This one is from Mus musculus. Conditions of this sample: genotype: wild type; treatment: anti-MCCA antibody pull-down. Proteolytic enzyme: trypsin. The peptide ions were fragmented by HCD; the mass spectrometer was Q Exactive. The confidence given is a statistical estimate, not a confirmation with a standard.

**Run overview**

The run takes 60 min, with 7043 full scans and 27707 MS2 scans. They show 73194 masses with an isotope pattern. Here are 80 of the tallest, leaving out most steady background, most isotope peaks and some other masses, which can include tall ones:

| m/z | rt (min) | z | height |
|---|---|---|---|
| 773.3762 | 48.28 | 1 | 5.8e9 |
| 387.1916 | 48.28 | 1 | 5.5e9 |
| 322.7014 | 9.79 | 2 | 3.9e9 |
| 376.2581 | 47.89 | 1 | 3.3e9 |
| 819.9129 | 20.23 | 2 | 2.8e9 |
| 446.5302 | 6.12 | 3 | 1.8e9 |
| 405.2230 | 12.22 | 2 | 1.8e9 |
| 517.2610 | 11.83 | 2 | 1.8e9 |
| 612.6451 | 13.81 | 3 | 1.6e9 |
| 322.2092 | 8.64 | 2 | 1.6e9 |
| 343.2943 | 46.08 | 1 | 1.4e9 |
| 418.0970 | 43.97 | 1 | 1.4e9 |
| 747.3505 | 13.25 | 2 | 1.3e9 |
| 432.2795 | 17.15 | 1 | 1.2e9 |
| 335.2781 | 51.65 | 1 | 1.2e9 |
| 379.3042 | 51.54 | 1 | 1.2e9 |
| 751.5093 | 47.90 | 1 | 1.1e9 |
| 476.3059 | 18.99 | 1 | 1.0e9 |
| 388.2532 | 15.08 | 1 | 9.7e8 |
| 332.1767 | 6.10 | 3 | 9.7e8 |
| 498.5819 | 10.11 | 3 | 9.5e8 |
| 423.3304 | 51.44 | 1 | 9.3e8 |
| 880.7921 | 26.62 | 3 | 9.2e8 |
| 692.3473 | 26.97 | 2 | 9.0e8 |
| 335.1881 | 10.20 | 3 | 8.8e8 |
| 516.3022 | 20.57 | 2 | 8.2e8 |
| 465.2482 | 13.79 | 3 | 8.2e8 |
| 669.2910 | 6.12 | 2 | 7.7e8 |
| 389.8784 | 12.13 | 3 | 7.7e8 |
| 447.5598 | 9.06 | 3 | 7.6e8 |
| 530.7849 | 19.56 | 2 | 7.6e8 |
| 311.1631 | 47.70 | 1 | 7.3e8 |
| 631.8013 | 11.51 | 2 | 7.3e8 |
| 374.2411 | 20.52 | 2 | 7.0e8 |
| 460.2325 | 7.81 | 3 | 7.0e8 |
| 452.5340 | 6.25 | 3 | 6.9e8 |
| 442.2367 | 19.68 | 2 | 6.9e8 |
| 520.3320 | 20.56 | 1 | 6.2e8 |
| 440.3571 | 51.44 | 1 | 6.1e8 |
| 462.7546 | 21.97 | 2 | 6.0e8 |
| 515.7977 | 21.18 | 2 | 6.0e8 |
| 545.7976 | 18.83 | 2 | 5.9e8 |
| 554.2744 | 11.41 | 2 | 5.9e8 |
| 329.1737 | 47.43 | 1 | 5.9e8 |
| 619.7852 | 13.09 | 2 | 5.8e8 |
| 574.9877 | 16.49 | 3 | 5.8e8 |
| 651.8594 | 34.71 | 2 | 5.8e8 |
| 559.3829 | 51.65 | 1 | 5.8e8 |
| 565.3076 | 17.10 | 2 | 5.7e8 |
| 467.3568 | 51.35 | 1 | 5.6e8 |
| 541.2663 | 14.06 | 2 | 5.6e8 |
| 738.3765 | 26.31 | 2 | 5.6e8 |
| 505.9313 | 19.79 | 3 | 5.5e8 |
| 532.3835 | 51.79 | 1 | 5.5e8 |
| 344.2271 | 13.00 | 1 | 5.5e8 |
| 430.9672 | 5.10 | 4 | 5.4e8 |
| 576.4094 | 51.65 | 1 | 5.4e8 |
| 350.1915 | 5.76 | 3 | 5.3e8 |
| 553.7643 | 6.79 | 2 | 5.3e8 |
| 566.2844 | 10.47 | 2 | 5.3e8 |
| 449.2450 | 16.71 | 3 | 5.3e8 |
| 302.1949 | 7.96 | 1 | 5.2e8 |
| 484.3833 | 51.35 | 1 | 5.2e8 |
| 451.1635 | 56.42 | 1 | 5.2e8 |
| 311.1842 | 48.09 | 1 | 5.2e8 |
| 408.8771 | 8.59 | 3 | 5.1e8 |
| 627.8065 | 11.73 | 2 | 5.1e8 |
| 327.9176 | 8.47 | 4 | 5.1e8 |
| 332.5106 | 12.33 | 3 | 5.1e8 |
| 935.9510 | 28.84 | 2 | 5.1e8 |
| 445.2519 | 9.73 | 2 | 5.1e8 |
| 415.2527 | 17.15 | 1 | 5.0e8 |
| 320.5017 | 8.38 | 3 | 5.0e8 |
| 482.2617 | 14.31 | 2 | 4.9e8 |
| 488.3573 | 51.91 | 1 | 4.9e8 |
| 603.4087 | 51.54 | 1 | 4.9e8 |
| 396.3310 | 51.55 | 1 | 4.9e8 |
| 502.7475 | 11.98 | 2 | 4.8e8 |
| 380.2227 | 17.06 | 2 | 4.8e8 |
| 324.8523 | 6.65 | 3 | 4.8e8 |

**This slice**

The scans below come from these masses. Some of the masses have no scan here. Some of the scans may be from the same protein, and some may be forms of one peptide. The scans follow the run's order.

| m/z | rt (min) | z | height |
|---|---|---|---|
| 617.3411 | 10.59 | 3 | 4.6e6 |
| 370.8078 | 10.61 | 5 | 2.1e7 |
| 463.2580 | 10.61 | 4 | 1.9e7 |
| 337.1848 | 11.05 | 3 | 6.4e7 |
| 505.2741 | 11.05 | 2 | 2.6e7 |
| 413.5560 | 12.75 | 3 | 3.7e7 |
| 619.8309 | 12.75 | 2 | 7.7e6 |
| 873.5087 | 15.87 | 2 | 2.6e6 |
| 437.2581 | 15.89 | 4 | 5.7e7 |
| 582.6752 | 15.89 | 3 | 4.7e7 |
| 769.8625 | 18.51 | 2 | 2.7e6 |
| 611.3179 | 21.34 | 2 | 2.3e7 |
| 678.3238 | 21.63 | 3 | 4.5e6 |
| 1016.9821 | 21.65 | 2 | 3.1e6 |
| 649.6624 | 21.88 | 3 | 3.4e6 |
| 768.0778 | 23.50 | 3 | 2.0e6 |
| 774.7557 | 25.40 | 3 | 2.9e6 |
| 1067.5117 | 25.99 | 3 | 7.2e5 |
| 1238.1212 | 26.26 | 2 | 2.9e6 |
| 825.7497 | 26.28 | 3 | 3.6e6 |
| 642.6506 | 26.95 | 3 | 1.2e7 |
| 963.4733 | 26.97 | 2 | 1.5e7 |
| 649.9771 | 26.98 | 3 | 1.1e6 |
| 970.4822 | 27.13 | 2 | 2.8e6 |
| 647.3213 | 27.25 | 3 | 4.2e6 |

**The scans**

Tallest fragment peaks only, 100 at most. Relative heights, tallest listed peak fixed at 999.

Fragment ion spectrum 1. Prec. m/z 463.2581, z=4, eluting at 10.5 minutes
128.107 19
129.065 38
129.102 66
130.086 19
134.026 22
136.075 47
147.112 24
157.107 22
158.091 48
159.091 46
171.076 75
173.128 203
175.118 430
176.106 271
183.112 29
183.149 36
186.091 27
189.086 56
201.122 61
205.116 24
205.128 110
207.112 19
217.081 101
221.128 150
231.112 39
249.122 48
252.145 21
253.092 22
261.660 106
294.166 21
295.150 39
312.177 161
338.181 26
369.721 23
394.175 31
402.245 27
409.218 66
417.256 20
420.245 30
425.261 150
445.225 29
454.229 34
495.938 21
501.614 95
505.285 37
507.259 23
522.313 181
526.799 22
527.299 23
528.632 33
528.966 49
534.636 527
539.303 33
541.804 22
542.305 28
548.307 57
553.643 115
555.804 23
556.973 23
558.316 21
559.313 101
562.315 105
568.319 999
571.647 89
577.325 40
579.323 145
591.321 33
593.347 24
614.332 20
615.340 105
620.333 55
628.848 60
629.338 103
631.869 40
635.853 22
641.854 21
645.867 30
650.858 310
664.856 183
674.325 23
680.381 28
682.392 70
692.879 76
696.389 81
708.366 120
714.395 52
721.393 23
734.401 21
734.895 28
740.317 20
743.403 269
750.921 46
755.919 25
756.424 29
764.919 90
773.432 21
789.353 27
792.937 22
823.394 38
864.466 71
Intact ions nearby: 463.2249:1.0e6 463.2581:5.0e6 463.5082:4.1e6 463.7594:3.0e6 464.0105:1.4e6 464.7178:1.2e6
Explained peaks:
mz,ion
175.12,y1 +R
312.18,y2 +H
425.26,y3 +L
522.31,y4 +P
261.66,y4^2
593.35,y5 +A
680.38,y6 +S
864.47,y8 +PS
559.31,y10^2 +PR
501.61,y13^3 +TQR
534.64,y14^3 +V
568.32,y15^3 +T
249.12,b2 +FT
542.31,b9^2
629.34,b11^2 +SS
664.86,b12^2 +A
157.11,y1-H2O
158.09,y1-NH3
294.17,y2-H2O
295.15,y2-NH3
505.29,y4-NH3
628.85,y11-NH3^2
692.88,y12-NH3^2
743.40,y13-NH3^2
792.94,y14-NH3^2
231.11,b2-H2O
620.33,b11-H2O^2
221.13,a2
173.13,int. TV-CO
183.11,int. TV-H2O
201.12,int. TV
Matches:
#1 FTVTQRPRPSSAPLHR, confident, 99%
From: a variant or close relative of Basement membrane-specific heparan sulfate proteoglycan core protein (Hspg2, Q05793)

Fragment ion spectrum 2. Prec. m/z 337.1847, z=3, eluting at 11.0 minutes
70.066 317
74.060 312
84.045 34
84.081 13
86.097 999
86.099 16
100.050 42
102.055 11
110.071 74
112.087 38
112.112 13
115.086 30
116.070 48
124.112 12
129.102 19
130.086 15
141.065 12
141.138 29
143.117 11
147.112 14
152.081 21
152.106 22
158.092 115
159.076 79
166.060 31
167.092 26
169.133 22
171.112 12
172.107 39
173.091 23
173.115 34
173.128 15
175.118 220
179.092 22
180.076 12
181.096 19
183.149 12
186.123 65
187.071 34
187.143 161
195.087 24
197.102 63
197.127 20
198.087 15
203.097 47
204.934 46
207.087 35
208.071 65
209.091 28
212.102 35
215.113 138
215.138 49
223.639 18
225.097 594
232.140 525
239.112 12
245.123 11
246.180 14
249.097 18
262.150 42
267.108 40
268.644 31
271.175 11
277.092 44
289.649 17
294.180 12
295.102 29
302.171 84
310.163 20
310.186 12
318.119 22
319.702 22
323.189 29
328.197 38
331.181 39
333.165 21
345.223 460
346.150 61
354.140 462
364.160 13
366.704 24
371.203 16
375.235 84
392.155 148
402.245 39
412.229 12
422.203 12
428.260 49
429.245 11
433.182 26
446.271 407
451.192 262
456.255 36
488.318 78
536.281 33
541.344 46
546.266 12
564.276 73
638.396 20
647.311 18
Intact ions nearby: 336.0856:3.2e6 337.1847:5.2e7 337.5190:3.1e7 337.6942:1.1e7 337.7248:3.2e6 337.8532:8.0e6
Explained peaks:
mz,ion
175.12,y1 +R
232.14,y2 +G
345.22,y3 +L
173.12,y3^2
446.27,y4 +T
223.64,y4^2
225.10,b2 +SH
354.14,b3 +E
451.19,b4 +P
564.28,b5 +L
333.17,b6^2 +T
158.09,y1-NH3
215.11,y2-NH3
328.20,y3-NH3
428.26,y4-H2O
429.25,y4-NH3
541.34,y5-H2O
271.18,y5-H2O^2
638.40,y6-H2O
319.70,y6-H2O^2
207.09,b2-H2O
433.18,b4-H2O
546.27,b5-H2O
647.31,b6-H2O
197.10,a2
536.28,a5
331.18,parent-H2O^3
143.12,int. LG-CO
171.11,int. LG
187.14,int. LT-CO
197.13,int. LT-H2O
215.14,int. LT
239.11,int. HE-CO
249.10,int. HE-H2O
267.11,int. HE
346.15,int. HEP-H2O
364.16,int. HEP
70.07,immonium P
74.06,immonium T
84.05,immonium E-H2O
86.10,immonium L/I
102.06,immonium E
110.07,immonium H
112.09,immonium R-NH3
Matches:
#1 SHEPLTLGR, confident, 99%
From: a variant or close relative of Basement membrane-specific heparan sulfate proteoglycan core protein (Hspg2, Q05793)

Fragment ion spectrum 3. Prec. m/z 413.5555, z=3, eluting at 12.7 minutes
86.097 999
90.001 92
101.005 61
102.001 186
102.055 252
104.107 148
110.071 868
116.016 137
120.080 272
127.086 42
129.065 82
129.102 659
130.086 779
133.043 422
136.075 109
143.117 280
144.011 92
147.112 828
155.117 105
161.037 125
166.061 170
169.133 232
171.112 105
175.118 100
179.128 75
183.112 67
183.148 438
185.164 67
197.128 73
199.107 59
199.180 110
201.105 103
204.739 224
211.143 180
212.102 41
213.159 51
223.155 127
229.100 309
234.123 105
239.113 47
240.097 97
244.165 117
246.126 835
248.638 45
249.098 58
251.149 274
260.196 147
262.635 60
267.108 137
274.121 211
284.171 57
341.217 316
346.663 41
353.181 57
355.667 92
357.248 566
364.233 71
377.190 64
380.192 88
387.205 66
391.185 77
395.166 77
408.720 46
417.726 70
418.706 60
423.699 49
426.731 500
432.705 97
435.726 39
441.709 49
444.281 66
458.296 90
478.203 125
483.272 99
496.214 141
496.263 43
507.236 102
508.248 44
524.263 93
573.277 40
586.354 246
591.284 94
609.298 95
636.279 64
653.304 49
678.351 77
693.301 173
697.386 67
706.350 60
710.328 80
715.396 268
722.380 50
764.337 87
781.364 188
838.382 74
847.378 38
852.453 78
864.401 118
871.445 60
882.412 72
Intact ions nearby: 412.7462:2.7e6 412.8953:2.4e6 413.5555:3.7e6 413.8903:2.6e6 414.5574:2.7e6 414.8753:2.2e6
Explained peaks:
mz,ion
147.11,y1 +K
260.20,y2 +I
357.25,y3 +P
179.13,y3^2
458.30,y4 +T
586.35,y6 +GA
715.40,y7 +E
852.45,y8 +H
426.73,y8^2
483.27,y9^2 +I
274.12,b2 +C[Carbamidomethyl]L
387.21,b3 +I
524.26,b4 +H
262.64,b4^2
653.30,b5 +E
710.33,b6 +G
355.67,b6^2
781.36,b7 +A
391.19,b7^2
882.41,b8 +T
441.71,b8^2
129.10,y1-H2O
130.09,y1-NH3
697.39,y7-H2O
417.73,y8-H2O^2
346.66,b6-H2O^2
864.40,b8-H2O
432.71,b8-H2O^2
133.04,a1
246.13,a2
129.07,int. GA
171.11,int. TP-CO
183.15,int. PI-CO
199.11,int. TP
211.14,int. PI
223.16,int. IH-CO
239.11,int. HE-CO
249.10,int. HE-H2O
251.15,int. IH
267.11,int. HE
364.23,int. LIH
380.19,int. IHE
395.17,int. HEGA
86.10,immonium L/I
102.06,immonium E
110.07,immonium H
Matches:
#1 C[Carbamidomethyl]LIHEGATPIK, confident, 99%
From: a variant or close relative of Basement membrane-specific heparan sulfate proteoglycan core protein (Hspg2, Q05793)

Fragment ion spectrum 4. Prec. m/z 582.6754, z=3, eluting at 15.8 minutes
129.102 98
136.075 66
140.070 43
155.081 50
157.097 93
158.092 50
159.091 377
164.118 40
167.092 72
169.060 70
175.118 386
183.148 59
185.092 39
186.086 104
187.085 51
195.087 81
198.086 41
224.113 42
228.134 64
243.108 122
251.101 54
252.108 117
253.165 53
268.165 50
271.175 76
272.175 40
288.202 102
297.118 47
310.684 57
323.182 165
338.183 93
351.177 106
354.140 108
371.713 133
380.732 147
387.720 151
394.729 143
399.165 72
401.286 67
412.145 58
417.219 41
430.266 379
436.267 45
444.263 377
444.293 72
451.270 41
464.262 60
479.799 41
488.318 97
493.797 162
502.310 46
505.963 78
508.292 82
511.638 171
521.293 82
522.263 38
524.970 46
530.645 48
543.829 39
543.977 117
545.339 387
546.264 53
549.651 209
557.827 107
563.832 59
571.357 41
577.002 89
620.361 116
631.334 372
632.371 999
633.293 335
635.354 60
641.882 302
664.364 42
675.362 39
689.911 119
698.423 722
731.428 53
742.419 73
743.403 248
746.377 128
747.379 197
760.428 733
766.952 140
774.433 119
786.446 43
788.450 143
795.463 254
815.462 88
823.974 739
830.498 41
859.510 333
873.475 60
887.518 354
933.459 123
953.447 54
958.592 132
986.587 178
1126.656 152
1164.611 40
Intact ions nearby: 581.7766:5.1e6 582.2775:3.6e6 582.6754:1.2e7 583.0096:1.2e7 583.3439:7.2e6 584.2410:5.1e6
Explained peaks:
mz,ion
175.12,y1 +R
288.20,y2 +I
401.29,y3 +I
488.32,y4 +S
545.34,y5 +G
632.37,y6 +S
760.43,y7 +Q
1126.66,y11
563.83,y11^2
641.88,y12^2 +R
698.42,y13^2 +L
766.95,y14^2 +H
511.64,y14^3
795.46,y15^2 +G
530.65,y15^3
823.97,y16^2 +G
549.65,y16^3
157.10,b2 +VG
351.18,b4 +GH
464.26,b5 +L
620.36,b6 +R
310.68,b6^2
774.43,b8 +PG
387.72,b8^2
887.52,b9 +I
444.26,b9^2
986.59,b10 +V
493.80,b10^2
557.83,b11^2 +Q
786.45,b16^2
158.09,y1-NH3
271.18,y2-NH3
742.42,y7-H2O
743.40,y7-NH3
371.71,y7-H2O^2
689.91,y13-NH3^2
815.46,y16-NH3^2
664.36,b14-H2O^2
129.10,a2
323.18,a4
436.27,a5
958.59,a10
577.00,parent-NH3^3
155.08,int. PG
167.09,int. GH-CO
195.09,int. GH
228.13,int. VQ
252.11,int. GGH
268.17,int. PGI
Matches:
#1 VGGHLRPGIVQSGSIIR, confident, 99%
From: a variant or close relative of Basement membrane-specific heparan sulfate proteoglycan core protein (Hspg2, Q05793)

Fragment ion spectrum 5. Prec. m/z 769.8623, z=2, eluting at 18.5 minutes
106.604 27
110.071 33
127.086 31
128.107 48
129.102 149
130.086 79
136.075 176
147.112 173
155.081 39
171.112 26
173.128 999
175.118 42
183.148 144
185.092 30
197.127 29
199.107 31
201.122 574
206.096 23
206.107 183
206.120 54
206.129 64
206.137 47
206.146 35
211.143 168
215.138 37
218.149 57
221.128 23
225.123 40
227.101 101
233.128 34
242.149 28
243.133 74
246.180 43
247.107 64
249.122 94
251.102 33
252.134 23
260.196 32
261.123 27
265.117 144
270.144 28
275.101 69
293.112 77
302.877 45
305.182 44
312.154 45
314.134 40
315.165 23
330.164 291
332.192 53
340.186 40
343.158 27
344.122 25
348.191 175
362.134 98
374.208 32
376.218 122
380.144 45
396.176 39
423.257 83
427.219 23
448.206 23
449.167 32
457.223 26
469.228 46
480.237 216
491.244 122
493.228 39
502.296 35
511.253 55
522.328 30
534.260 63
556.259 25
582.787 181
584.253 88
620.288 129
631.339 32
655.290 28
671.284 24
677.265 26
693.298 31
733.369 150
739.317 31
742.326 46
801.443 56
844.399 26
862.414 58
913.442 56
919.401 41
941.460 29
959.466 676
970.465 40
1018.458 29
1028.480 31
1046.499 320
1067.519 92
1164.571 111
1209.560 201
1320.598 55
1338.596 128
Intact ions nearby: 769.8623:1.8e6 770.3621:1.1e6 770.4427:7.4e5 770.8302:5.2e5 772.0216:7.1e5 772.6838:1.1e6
Explained peaks:
mz,ion
147.11,y1 +K
218.15,y2 +A
305.18,y3 +S
376.22,y4 +A
491.24,y5 +D
620.29,y6 +E
733.37,y7 +L
862.41,y8 +Q[Deamidated]
959.47,y9 +P
480.24,y9^2
1046.50,y10 +S
1209.56,y11 +Y
1338.60,y12 +E
201.12,b2 +SI
330.16,b3 +E
493.23,b4 +Y
129.10,y1-H2O
130.09,y1-NH3
844.40,y8-H2O
941.46,y9-H2O
1028.48,y10-H2O
1320.60,y12-H2O
312.15,b3-H2O
173.13,a2
185.09,int. SP
199.11,int. PQ[Deamidated]-CO
215.14,int. IE-CO
225.12,int. IE-H2O
227.10,int. PQ[Deamidated]
243.13,int. IE
251.10,int. YS
265.12,int. EY-CO
275.10,int. EY-H2O
293.11,int. EY
314.13,int. SPQ[Deamidated]
340.19,int. PQ[Deamidated]L
362.13,int. EYS-H2O
380.14,int. EYS
427.22,int. SPQ[Deamidated]L
469.23,int. PQ[Deamidated]LE
584.25,int. PQ[Deamidated]LED
655.29,int. PQ[Deamidated]LEDA
136.08,immonium Y
Matches:
#1 SIEYSPQ[Deamidated]LEDASAK, confident, 99%
From: Basement membrane-specific heparan sulfate proteoglycan core protein (Hspg2, Q05793)

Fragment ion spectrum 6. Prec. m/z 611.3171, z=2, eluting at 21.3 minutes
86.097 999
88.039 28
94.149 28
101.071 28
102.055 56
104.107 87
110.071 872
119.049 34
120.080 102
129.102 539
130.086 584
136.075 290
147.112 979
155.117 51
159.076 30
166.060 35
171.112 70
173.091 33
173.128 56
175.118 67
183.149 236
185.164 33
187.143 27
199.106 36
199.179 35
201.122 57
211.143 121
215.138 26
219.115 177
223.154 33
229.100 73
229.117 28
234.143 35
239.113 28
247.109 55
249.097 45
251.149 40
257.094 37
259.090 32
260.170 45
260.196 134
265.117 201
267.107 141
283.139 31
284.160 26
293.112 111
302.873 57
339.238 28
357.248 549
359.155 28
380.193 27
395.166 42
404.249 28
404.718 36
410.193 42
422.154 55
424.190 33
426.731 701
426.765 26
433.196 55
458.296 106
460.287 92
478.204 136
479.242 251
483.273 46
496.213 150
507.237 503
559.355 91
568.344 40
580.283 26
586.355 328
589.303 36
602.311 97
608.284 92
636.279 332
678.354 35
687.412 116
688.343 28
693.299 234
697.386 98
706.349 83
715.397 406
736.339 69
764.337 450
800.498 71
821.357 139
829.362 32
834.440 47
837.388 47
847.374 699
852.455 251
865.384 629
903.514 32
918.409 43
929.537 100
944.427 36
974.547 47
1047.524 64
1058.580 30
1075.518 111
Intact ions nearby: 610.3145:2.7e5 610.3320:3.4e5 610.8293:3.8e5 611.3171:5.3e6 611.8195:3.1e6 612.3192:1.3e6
Against scan 3, the neutral mass is about 17.03 Da lighter. The peaks in common include scan 3's y2, y3, y4, y6, y7, y8, y8^2 and y9^2. Moved by the same mass: scan 3's b2 to 257.09, b4 to 507.24, b5 to 636.28, b6 to 693.30, b7 to 764.34.
Explained peaks:
mz,ion
147.11,y1 +K
260.20,y2 +I
357.25,y3 +P
458.30,y4 +T
586.36,y6 +GA
715.40,y7 +E
852.46,y8 +H
426.73,y8^2
483.27,y9^2 +I
257.09,b2 +C[Pyro-carbamidomethyl]L
507.24,b4 +IH
636.28,b5 +E
693.30,b6 +G
764.34,b7 +A
865.38,b8 +T
433.20,b8^2
1075.52,b10 +PI
129.10,y1-H2O
130.09,y1-NH3
339.24,y3-H2O
568.34,y6-H2O
697.39,y7-H2O
834.44,y8-H2O
847.37,b8-H2O
424.19,b8-H2O^2
944.43,b9-H2O
229.10,a2
479.24,a4
608.28,a5
736.34,a7
837.39,a8
1047.52,a10
602.31,parent-H2O^2
171.11,int. TP-CO
173.09,int. AT
183.15,int. PI-CO
199.11,int. TP
211.14,int. PI
223.15,int. IH-CO
239.11,int. HE-CO
249.10,int. HE-H2O
251.15,int. IH
267.11,int. HE
359.16,int. EGAT
380.19,int. IHE
395.17,int. HEGA
86.10,immonium L/I
102.06,immonium E
110.07,immonium H
Matches:
#1 C[Pyro-carbamidomethyl]LIHEGATPIK, leaning, 75%
From: a variant or close relative of Basement membrane-specific heparan sulfate proteoglycan core protein (Hspg2, Q05793), if the peptide is right

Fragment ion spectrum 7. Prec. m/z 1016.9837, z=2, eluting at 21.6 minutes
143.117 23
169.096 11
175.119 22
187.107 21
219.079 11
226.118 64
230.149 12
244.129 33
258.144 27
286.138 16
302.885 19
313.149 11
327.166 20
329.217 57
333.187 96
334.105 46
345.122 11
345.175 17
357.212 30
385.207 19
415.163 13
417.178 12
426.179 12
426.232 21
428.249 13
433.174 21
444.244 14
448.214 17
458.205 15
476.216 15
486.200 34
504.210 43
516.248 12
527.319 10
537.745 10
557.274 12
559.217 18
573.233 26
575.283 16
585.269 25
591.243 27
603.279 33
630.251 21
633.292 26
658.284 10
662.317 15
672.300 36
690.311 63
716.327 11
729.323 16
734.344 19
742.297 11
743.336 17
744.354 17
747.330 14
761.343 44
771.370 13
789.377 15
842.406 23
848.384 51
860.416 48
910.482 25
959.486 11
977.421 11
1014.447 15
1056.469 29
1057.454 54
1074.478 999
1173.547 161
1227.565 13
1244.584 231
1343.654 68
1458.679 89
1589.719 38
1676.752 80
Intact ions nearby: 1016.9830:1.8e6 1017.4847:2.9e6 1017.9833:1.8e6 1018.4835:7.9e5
Explained peaks:
mz,ion
175.12,y1 +R
333.19,y3 +SA
448.21,y4 +D
633.29,y6 +GQ
734.34,y7 +T
848.38,y8 +N
977.42,y9 +E
1074.48,y10 +P
537.75,y10^2
1173.55,y11 +V
1244.58,y12 +A
1343.65,y13 +V
1458.68,y14 +D
1589.72,y15 +M
1676.75,y16 +S
187.11,b2 +VS
244.13,b3 +G
357.21,b4 +I
444.24,b5 +S
575.28,b6 +M
690.31,b7 +D
789.38,b8 +V
860.42,b9 +A
959.49,b10 +V
716.33,y7-H2O
1056.47,y10-H2O
1057.45,y10-NH3
1227.57,y12-NH3
169.10,b2-H2O
226.12,b3-H2O
426.23,b5-H2O
557.27,b6-H2O
672.30,b7-H2O
771.37,b8-H2O
842.41,b9-H2O
329.22,a4
662.32,a7
219.08,int. SM
258.14,int. SGI
286.14,int. DVA
334.11,int. SMD
345.18,int. SGIS
385.21,int. DVAV
417.18,int. MDVA
433.17,int. SMDV
Matches:
#1 VSGISMDVAVPENTGQDSAR, confident, 99%
From: a variant or close relative of Basement membrane-specific heparan sulfate proteoglycan core protein (Hspg2, Q05793)

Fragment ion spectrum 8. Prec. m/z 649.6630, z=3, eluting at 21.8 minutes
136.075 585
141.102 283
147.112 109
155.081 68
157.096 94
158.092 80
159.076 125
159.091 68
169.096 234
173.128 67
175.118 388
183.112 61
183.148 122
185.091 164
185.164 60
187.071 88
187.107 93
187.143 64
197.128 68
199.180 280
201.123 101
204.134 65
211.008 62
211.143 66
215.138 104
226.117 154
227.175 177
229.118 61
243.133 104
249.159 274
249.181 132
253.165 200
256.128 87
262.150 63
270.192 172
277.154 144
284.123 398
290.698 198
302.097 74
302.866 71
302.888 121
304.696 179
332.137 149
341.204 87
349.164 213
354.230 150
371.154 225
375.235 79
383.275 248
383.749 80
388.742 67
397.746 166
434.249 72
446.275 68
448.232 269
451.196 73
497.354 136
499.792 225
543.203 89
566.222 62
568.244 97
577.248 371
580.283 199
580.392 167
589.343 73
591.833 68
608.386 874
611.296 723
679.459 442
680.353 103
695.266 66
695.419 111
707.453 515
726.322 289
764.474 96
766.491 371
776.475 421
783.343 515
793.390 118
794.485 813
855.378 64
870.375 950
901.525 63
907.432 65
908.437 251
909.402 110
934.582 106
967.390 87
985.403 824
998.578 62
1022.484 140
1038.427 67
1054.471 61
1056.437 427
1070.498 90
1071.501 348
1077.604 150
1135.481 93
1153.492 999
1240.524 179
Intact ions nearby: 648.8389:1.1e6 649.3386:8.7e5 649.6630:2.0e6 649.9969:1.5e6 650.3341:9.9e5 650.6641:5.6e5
Explained peaks:
mz,ion
175.12,y1 +R
349.16,y2 +C[Propionamide]
448.23,y3 +V
611.30,y4 +Y
726.32,y5 +D
783.34,y6 +G
870.38,y7 +S
985.40,y8 +D
1056.44,y9 +A
1153.49,y10 +P
577.25,y10^2
1240.52,y11 +S
270.19,b2 +LR
383.28,b3 +L
608.39,b5 +PQ
304.70,b5^2
707.45,b6 +V
354.23,b6^2
794.49,b7 +S
397.75,b7^2
446.28,b8^2 +P
1077.60,b10 +AD
158.09,y1-NH3
332.14,y2-NH3
967.39,y8-H2O
1038.43,y9-H2O
1135.48,y10-H2O
568.24,y10-H2O^2
908.44,y16-H2O^2
253.17,b2-NH3
776.48,b7-H2O
388.74,b7-H2O^2
580.39,a5
679.46,a6
766.49,a7
141.10,int. PA-CO
157.10,int. SP-CO
159.08,int. AD-CO
169.10,int. PA
183.15,int. LP-CO
185.09,int. SP
187.07,int. AD
187.11,int. VS
211.14,int. LP
226.12,int. PQ
256.13,int. SPA
284.12,int. PAD
371.15,int. SPAD
543.20,int. PADSGD
136.08,immonium Y
Matches:
#1 LRLPQVSPADSGDYVC[Propionamide]R, fairly confident, 90%
From: a variant or close relative of Basement membrane-specific heparan sulfate proteoglycan core protein (Hspg2, Q05793)

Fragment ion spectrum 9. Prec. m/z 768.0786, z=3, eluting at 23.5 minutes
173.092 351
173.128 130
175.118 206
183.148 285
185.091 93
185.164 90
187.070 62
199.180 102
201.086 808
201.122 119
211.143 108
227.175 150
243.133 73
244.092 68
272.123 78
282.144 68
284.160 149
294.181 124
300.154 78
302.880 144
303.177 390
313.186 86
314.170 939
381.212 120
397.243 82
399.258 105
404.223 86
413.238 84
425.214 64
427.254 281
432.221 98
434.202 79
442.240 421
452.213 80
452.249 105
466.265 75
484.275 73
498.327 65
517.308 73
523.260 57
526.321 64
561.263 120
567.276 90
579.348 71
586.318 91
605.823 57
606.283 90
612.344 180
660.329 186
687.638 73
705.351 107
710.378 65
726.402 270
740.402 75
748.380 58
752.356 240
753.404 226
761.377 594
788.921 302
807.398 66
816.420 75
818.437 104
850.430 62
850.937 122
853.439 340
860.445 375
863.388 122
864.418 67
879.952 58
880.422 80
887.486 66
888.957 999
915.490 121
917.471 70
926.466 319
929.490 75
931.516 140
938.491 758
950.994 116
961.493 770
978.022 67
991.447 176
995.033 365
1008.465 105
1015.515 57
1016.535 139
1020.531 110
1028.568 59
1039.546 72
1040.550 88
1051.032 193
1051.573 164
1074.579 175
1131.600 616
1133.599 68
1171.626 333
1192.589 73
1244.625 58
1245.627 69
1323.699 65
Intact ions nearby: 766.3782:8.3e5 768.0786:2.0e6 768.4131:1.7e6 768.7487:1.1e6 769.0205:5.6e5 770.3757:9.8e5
Explained peaks: none made
Matches: no reliable match

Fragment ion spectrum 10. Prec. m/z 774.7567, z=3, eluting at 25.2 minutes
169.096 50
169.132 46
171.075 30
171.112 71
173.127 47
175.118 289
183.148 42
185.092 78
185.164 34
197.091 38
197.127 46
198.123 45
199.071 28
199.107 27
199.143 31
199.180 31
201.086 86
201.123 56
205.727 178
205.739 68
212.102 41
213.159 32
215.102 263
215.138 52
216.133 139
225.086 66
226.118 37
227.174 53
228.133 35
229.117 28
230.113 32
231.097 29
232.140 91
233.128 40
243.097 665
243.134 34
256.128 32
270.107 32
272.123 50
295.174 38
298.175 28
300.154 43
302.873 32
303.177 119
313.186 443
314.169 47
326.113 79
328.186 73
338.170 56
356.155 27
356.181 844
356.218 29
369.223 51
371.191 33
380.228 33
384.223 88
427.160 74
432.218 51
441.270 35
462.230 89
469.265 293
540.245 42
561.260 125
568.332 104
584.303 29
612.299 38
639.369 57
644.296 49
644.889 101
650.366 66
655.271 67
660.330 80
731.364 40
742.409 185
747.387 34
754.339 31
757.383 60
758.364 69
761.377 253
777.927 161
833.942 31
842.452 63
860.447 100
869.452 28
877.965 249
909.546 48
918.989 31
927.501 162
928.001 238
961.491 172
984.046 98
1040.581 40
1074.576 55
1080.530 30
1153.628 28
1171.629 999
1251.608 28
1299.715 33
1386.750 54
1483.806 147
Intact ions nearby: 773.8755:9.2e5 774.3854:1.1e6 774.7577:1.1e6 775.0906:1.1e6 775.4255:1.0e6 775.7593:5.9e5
Explained peaks:
mz,ion
175.12,y1 +R
303.18,y2 +Q
432.22,y3 +E
561.26,y4 +E
660.33,y5 +V
761.38,y6 +T
860.45,y7 +V
961.49,y8 +T
1074.58,y9 +I
1171.63,y10 +P
1299.72,y11 +K
650.37,y11^2
1386.75,y12 +S
1483.81,y13 +P
742.41,y13^2
777.93,y14^2 +A
842.45,y15^2 +E
877.97,y16^2 +A
927.50,y17^2 +V
984.05,y18^2 +L
1040.58,y19^2 +L
243.10,b2 +[Acetyl]-AE
356.18,b3 +L
469.27,b4 +L
568.33,b5 +V
639.37,b6 +A
1153.63,y10-H2O
833.94,y15-NH3^2
869.45,y16-NH3^2
918.99,y17-NH3^2
225.09,b2-H2O
338.17,b3-H2O
215.10,a2
328.19,a3
441.27,a4
169.10,int. AP
171.11,int. VA
173.13,int. TV-CO
185.09,int. PS
185.16,int. LV-CO
197.13,int. IT-H2O
198.12,int. SK-H2O
199.18,int. LL-CO
201.09,int. AE
201.12,int. TV
213.16,int. LV
215.14,int. IT
216.13,int. SK
227.17,int. LL
229.12,int. VE
243.13,int. EL
256.13,int. APS
272.12,int. AEA
295.17,int. PSK-H2O
300.15,int. VAE
313.19,int. PSK
356.22,int. ELL
371.19,int. VAEA
384.22,int. APSK
928.00,y17^2+i
Matches:
#1 [Acetyl]-AELLVAEAPSKPITVTVEEQR, fairly confident, 85%
From: a variant or close relative of Basement membrane-specific heparan sulfate proteoglycan core protein (Hspg2, Q05793)

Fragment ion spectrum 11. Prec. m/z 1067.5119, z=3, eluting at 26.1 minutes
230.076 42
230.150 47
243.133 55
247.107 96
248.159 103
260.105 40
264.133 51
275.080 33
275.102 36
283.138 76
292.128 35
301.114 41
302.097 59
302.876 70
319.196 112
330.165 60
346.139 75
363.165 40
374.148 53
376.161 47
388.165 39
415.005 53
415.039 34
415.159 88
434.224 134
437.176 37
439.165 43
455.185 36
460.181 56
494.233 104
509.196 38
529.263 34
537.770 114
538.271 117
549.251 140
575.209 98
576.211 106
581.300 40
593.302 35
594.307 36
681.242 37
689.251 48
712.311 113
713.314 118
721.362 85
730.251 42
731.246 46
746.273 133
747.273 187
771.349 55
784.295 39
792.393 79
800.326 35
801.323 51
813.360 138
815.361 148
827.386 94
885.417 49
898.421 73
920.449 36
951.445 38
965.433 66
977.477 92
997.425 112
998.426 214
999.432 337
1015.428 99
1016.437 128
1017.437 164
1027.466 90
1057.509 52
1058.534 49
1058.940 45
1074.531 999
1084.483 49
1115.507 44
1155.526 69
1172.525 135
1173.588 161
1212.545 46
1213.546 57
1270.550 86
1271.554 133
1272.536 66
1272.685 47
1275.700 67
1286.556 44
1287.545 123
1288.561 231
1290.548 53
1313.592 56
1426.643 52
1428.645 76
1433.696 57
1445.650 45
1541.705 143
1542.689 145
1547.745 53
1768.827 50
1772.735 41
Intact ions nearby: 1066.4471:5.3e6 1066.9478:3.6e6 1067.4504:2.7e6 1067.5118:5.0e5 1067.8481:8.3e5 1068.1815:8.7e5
Explained peaks:
mz,ion
494.23,y3 +TW[Dioxidation]R
593.30,y4 +V
721.36,y5 +Q
792.39,y6 +A
920.45,y7 +Q
977.48,y8 +G
1074.53,y9 +P
537.77,y9^2
1173.59,y10 +V
243.13,b2 +IE
330.17,b3 +S
827.39,b8
898.42,b9 +A
1027.47,b10 +E
1084.48,b11 +G
1212.55,b12 +Q
1313.59,b13 +T
1541.71,b15 +LD
771.35,b15^2
1768.83,b17 +LN
376.16,y2-NH3
1057.51,y9-NH3
283.14,int. PGQ
374.15,int. NC[Carbamidomethyl]V
388.17,int. LNC[Carbamidomethyl]
581.30,int. PGQAQV
538.27,y9^2+i
1213.55,b12+i
Matches:
#1 IESSSSHVAEGQTLDLNC[Carbamidomethyl]VVPGQAQVTW[Dioxidation]R, fairly confident, 85%
From: a variant or close relative of Basement membrane-specific heparan sulfate proteoglycan core protein (Hspg2, Q05793)

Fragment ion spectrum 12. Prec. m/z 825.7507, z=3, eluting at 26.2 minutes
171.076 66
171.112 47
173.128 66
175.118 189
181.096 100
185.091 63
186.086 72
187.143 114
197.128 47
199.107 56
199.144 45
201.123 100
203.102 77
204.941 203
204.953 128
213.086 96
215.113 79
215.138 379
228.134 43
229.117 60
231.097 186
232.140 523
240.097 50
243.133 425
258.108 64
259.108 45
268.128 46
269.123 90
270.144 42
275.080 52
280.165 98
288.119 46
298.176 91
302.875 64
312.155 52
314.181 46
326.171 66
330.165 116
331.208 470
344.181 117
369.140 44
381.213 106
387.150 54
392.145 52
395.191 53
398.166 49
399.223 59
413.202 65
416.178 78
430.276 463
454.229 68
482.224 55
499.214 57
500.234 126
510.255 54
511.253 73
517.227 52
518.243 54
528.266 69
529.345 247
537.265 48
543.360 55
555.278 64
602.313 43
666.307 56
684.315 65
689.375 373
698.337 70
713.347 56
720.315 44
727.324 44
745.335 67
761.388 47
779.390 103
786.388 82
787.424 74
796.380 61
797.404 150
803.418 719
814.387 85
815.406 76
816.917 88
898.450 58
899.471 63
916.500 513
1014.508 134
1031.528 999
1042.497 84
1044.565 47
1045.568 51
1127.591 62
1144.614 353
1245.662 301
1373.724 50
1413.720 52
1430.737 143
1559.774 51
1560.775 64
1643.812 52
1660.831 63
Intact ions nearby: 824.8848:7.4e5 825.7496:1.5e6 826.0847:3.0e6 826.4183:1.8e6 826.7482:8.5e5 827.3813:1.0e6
Explained peaks:
mz,ion
175.12,y1 +R
232.14,y2 +G
331.21,y3 +V
430.28,y4 +V
529.35,y5 +V
689.38,y6 +C[Carbamidomethyl]
803.42,y7 +N
916.50,y8 +L
1031.53,y9 +D
1144.61,y10 +L
1245.66,y11 +T
1373.72,y12 +Q
1430.74,y13 +G
1660.83,y15 +TE
243.13,b2 +IE
344.18,b3 +T
518.24,b5 +SS
815.41,b8 +PTV
215.11,y2-NH3
314.18,y3-NH3
786.39,y7-NH3
899.47,y8-NH3
1014.51,y9-NH3
1127.59,y10-NH3
1413.72,y13-NH3
1643.81,y15-NH3
326.17,b3-H2O
413.20,b4-H2O
500.23,b5-H2O
698.34,b7-H2O
797.40,b8-H2O
898.45,b9-H2O
215.14,a2
171.11,int. PT-CO
173.13,int. TV-CO
181.10,int. PT-H2O
185.09,int. SP
186.09,int. GQ
199.11,int. PT
199.14,int. VV
201.12,int. TV
203.10,int. ET-CO
213.09,int. ET-H2O
228.13,int. LN
229.12,int. LD
231.10,int. ET
275.08,int. NC[Carbamidomethyl]
280.17,int. PTV-H2O
288.12,int. TEG
298.18,int. PTV
312.16,int. VTE-H2O
330.17,int. VTE
399.22,int. PTVT
416.18,int. TEGQ
528.27,int. PTVTE
Matches:
#1 IETSSPTVTEGQTLDLNC[Carbamidomethyl]VVVGR, confident, 99%
From: a variant or close relative of Basement membrane-specific heparan sulfate proteoglycan core protein (Hspg2, Q05793)

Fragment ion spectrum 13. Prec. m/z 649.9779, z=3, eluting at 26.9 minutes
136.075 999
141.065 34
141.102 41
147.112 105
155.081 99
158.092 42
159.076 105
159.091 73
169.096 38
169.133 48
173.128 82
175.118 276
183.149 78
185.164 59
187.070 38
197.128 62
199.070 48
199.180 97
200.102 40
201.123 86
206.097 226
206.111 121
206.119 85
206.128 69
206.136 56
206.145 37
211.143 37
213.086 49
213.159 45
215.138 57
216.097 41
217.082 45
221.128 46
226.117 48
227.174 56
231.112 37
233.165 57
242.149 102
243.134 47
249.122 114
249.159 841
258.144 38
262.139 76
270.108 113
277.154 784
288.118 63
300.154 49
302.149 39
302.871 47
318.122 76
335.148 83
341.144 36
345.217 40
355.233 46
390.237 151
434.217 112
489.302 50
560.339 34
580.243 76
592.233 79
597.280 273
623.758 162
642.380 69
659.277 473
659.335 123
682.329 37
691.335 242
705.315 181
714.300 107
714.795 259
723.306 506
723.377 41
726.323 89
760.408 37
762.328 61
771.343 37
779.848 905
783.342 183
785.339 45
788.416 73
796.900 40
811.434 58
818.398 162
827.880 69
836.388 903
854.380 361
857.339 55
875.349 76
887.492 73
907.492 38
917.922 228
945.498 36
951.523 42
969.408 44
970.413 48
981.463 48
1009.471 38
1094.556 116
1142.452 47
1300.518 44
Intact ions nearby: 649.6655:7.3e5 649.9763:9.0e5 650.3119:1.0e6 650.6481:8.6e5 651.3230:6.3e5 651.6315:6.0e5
Explained peaks:
mz,ion
175.12,y1 +R
335.15,y2 +C[Carbamidomethyl]
434.22,y3 +V
597.28,y4 +Y
726.32,y5 +E
783.34,y6 +G
854.38,y7 +A
580.24,y10^2 +PAD[Cation:Na]
623.76,y11^2 +S
659.28,y12^2 +A
723.31,y13^2 +Q
779.85,y14^2 +L
836.39,y15^2 +I
917.92,y16^2 +Y
277.15,b2 +LY
390.24,b3 +I
158.09,y1-NH3
318.12,y2-NH3
1142.45,y10-NH3
1300.52,y12-NH3
714.30,y13-H2O^2
714.80,y13-NH3^2
827.88,y15-NH3^2
249.16,a2
141.07,int. AS-H2O
141.10,int. PA-CO
159.08,int. AS
169.10,int. PA
187.07,int. GE
199.18,int. IL-CO
200.10,int. QA
227.17,int. IL
242.15,int. LQ
355.23,int. ILQ
136.08,immonium Y
Matches:
#1 LYILQASPADAGEYVC[Carbamidomethyl]R with a sodium ion in place of a proton (+21.982 Da) (unlocalised), fairly confident, 90%
From: a variant or close relative of Basement membrane-specific heparan sulfate proteoglycan core protein (Hspg2, Q05793)

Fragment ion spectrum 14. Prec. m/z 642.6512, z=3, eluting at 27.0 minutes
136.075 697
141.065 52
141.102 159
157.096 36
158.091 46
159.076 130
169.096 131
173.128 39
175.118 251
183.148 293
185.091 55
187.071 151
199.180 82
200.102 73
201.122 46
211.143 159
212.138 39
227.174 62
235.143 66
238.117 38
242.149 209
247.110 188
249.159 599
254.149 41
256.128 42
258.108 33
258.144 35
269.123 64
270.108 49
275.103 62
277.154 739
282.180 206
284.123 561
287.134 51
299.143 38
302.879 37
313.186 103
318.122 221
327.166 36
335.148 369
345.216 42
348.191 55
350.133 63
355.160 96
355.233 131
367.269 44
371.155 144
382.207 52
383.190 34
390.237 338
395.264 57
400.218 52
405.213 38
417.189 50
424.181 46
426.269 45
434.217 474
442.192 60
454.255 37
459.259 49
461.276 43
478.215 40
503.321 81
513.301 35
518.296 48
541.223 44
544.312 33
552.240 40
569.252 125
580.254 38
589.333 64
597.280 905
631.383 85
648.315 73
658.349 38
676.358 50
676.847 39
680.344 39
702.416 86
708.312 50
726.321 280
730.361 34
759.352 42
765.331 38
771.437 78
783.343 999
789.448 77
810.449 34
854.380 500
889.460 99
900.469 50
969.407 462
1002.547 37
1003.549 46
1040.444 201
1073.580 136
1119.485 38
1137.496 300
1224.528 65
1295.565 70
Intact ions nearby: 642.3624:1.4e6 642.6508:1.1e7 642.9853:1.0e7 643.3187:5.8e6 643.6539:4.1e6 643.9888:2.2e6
Relative to scan 13, the neutral mass is about 21.98 Da lighter. The peaks in common include scan 13's b3, y1, y2, y3, y4, y5, y6 and y7. Shifted by that mass, divided by the ion's charge: that scan's y10^2 to 569.25.
Explained peaks:
mz,ion
175.12,y1 +R
335.15,y2 +C[Carbamidomethyl]
434.22,y3 +V
597.28,y4 +Y
299.14,y4^2
726.32,y5 +E
783.34,y6 +G
854.38,y7 +A
969.41,y8 +D
1040.44,y9 +A
1137.50,y10 +P
569.25,y10^2
1224.53,y11 +S
1295.57,y12 +A
277.15,b2 +LY
390.24,b3 +I
503.32,b4 +L
631.38,b5 +Q
702.42,b6 +A
789.45,b7 +S
158.09,y1-NH3
318.12,y2-NH3
417.19,y3-NH3
580.25,y4-NH3
708.31,y5-H2O
765.33,y6-H2O
1119.49,y10-H2O
771.44,b7-H2O
249.16,a2
141.07,int. AS-H2O
141.10,int. PA-CO
157.10,int. SP-CO
159.08,int. AS
169.10,int. PA
185.09,int. SP
187.07,int. AD
199.18,int. IL-CO
200.10,int. QA
227.17,int. IL
238.12,int. ASP-H2O
242.15,int. LQ
256.13,int. ASP
258.11,int. ADA
269.12,int. QAS-H2O
284.12,int. PAD
287.13,int. QAS
313.19,int. LQA
327.17,int. ASPA
350.13,int. GEY
355.16,int. PADA
355.23,int. ILQ
371.16,int. SPAD
400.22,int. LQAS
426.27,int. ILQA
518.30,int. YILQ
541.22,int. PADAGE
136.08,immonium Y
Matches:
#1 LYILQASPADAGEYVC[Carbamidomethyl]R, confident, 99%
From: a variant or close relative of Basement membrane-specific heparan sulfate proteoglycan core protein (Hspg2, Q05793)

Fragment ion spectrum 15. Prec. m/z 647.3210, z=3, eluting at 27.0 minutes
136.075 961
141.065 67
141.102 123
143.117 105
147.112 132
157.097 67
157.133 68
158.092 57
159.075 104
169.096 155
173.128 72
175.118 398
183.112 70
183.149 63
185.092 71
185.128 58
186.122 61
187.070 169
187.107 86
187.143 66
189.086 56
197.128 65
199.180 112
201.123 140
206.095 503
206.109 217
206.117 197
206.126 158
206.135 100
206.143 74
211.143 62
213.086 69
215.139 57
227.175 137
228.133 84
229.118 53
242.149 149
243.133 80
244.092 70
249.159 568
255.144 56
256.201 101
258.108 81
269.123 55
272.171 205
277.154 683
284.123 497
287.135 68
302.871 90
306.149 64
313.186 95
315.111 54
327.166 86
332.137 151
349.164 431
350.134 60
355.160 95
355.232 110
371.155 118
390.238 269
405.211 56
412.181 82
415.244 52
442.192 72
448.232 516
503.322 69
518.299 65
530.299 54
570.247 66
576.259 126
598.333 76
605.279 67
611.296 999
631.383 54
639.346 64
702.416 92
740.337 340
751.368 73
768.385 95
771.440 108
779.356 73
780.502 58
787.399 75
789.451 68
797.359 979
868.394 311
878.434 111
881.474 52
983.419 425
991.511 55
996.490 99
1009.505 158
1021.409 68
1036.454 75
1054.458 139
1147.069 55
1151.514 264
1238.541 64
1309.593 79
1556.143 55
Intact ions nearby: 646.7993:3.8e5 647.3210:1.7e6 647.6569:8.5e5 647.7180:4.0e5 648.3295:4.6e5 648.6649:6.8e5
Compared with scan 14, the neutral mass is about 14.01 Da heavier. Shared peaks include that scan's b2, b3, b4, b5, b6, b7 and y1. Shifted by that mass, divided by the ion's charge: that scan's y2 to 349.16, y3 to 448.23, y4 to 611.30, y4^2 to 306.15, y5 to 740.34.
Explained peaks:
mz,ion
175.12,y1 +R
349.16,y2 +C[Propionamide]
448.23,y3 +V
611.30,y4 +Y
306.15,y4^2
740.34,y5 +E
797.36,y6 +G
868.39,y7 +A
983.42,y8 +D
1054.46,y9 +A
1151.51,y10 +P
576.26,y10^2
1238.54,y11 +S
277.15,b2 +LY
390.24,b3 +I
503.32,b4 +L
631.38,b5 +Q
702.42,b6 +A
789.45,b7 +S
158.09,y1-NH3
332.14,y2-NH3
1036.45,y9-H2O
771.44,b7-H2O
249.16,a2
141.07,int. AS-H2O
141.10,int. PA-CO
157.10,int. SP-CO
159.08,int. AS
169.10,int. PA
185.09,int. SP
187.07,int. AD
199.18,int. IL-CO
227.18,int. IL
242.15,int. LQ
244.09,int. DAG
258.11,int. ADA
269.12,int. QAS-H2O
284.12,int. PAD
287.14,int. QAS
313.19,int. LQA
327.17,int. ASPA
350.13,int. GEY
355.16,int. PADA
355.23,int. ILQ
371.16,int. SPAD
412.18,int. PADAG
518.30,int. YILQ
136.08,immonium Y
Matches:
#1 LYILQASPADAGEYVC[Propionamide]R, fairly confident, 90%
From: a variant or close relative of Basement membrane-specific heparan sulfate proteoglycan core protein (Hspg2, Q05793)

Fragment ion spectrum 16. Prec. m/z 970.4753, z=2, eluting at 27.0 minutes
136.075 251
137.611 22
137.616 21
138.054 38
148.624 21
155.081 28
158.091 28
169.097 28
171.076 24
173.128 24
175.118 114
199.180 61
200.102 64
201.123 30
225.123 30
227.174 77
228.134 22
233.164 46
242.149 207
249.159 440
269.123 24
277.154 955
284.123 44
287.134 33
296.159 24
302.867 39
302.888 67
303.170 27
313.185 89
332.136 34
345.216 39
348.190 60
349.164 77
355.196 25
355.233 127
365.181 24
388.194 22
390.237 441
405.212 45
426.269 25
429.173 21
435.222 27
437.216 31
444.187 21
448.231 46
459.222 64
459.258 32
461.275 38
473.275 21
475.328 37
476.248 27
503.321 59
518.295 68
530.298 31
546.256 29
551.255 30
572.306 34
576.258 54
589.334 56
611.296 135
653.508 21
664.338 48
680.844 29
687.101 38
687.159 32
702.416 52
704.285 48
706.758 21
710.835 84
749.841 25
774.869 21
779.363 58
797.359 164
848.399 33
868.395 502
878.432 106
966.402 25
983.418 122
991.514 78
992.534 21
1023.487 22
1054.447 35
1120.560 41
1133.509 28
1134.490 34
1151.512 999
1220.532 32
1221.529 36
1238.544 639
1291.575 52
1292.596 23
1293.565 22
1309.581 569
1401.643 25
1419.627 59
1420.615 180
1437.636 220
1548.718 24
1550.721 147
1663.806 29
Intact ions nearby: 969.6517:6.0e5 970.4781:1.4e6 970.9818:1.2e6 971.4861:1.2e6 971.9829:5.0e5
Same neutral mass as scan 15, in a different charge state and at about the same time. Shared peaks include scan 15's y3, y4, y6, y7, y8, y10, y10^2 and y11.
Explained peaks:
mz,ion
175.12,y1 +R
349.16,y2 +C[Propionamide]
448.23,y3 +V
611.30,y4 +Y
797.36,y6 +GE
868.40,y7 +A
983.42,y8 +D
1151.51,y10 +PA
576.26,y10^2
1238.54,y11 +S
1309.58,y12 +A
1437.64,y13 +Q
1550.72,y14 +L
1663.81,y15 +I
277.15,b2 +LY
390.24,b3 +I
503.32,b4 +L
702.42,b6 +QA
158.09,y1-NH3
332.14,y2-NH3
966.40,y8-NH3
1133.51,y10-H2O
1134.49,y10-NH3
1220.53,y11-H2O
1291.58,y12-H2O
1419.63,y13-H2O
1420.62,y13-NH3
249.16,a2
475.33,a4
169.10,int. PA
199.18,int. IL-CO
200.10,int. QA
227.17,int. IL
242.15,int. LQ
269.12,int. QAS-H2O
284.12,int. PAD
287.13,int. QAS
313.19,int. LQA
355.23,int. ILQ
426.27,int. ILQA
518.30,int. YILQ
136.08,immonium Y
1221.53,y11-H2O+i
Matches:
#1 LYILQASPADAGEYVC[Propionamide]R, fairly confident, 90%
From: a variant or close relative of Basement membrane-specific heparan sulfate proteoglycan core protein (Hspg2, Q05793)

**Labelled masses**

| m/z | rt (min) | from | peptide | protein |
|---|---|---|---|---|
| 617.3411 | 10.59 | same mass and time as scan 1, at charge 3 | FTVTQRPRPSSAPLHR | a variant or close relative of Hspg2 |
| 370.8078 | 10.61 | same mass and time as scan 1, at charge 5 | FTVTQRPRPSSAPLHR | a variant or close relative of Hspg2 |
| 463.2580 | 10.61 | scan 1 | FTVTQRPRPSSAPLHR | a variant or close relative of Hspg2 |
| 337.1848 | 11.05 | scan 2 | SHEPLTLGR | a variant or close relative of Hspg2 |
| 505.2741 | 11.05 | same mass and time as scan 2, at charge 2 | SHEPLTLGR | a variant or close relative of Hspg2 |
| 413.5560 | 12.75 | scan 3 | C[Carbamidomethyl]LIHEGATPIK | a variant or close relative of Hspg2 |
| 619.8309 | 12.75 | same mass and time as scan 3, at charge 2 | C[Carbamidomethyl]LIHEGATPIK | a variant or close relative of Hspg2 |
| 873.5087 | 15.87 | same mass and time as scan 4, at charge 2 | VGGHLRPGIVQSGSIIR | a variant or close relative of Hspg2 |
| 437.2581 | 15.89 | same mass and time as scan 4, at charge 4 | VGGHLRPGIVQSGSIIR | a variant or close relative of Hspg2 |
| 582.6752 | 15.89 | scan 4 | VGGHLRPGIVQSGSIIR | a variant or close relative of Hspg2 |
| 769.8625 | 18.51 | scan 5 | SIEYSPQ[Deamidated]LEDASAK | Hspg2 |
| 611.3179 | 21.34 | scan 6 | C[Pyro-carbamidomethyl]LIHEGATPIK (uncertain) | a variant or close relative of Hspg2, if the peptide is right |
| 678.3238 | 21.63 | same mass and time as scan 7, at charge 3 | VSGISMDVAVPENTGQDSAR | a variant or close relative of Hspg2 |
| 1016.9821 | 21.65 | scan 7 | VSGISMDVAVPENTGQDSAR | a variant or close relative of Hspg2 |
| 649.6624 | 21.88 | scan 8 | LRLPQVSPADSGDYVC[Propionamide]R | a variant or close relative of Hspg2 |
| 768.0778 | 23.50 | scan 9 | unassigned | - |
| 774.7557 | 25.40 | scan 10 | [Acetyl]-AELLVAEAPSKPITVTVEEQR | a variant or close relative of Hspg2 |
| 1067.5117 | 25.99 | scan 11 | IESSSSHVAEGQTLDLNC[Carbamidomethyl]VVPGQAQVTW[Dioxidation]R | a variant or close relative of Hspg2 |
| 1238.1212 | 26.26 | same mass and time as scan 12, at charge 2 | IETSSPTVTEGQTLDLNC[Carbamidomethyl]VVVGR | a variant or close relative of Hspg2 |
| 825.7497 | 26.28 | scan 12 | IETSSPTVTEGQTLDLNC[Carbamidomethyl]VVVGR | a variant or close relative of Hspg2 |
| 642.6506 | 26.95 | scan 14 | LYILQASPADAGEYVC[Carbamidomethyl]R | a variant or close relative of Hspg2 |
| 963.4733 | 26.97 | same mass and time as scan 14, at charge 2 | LYILQASPADAGEYVC[Carbamidomethyl]R | a variant or close relative of Hspg2 |
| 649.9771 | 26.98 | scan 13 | LYILQASPADAGEYVC[Carbamidomethyl]R, carrying a sodium ion in place of a proton (+21.982 Da) at an undetermined site | a variant or close relative of Hspg2 |
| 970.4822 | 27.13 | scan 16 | LYILQASPADAGEYVC[Propionamide]R | a variant or close relative of Hspg2 |
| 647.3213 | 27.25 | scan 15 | LYILQASPADAGEYVC[Propionamide]R | a variant or close relative of Hspg2 |

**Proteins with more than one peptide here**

- Scans 1, 2, 3, 4, 5, 7, 8, 10, 11, 12, 13, 14, 15 and 16: 11 peptides of Basement membrane-specific heparan sulfate proteoglycan core protein (Hspg2, Q05793) or of its close relatives. Scan 6 may belong here too.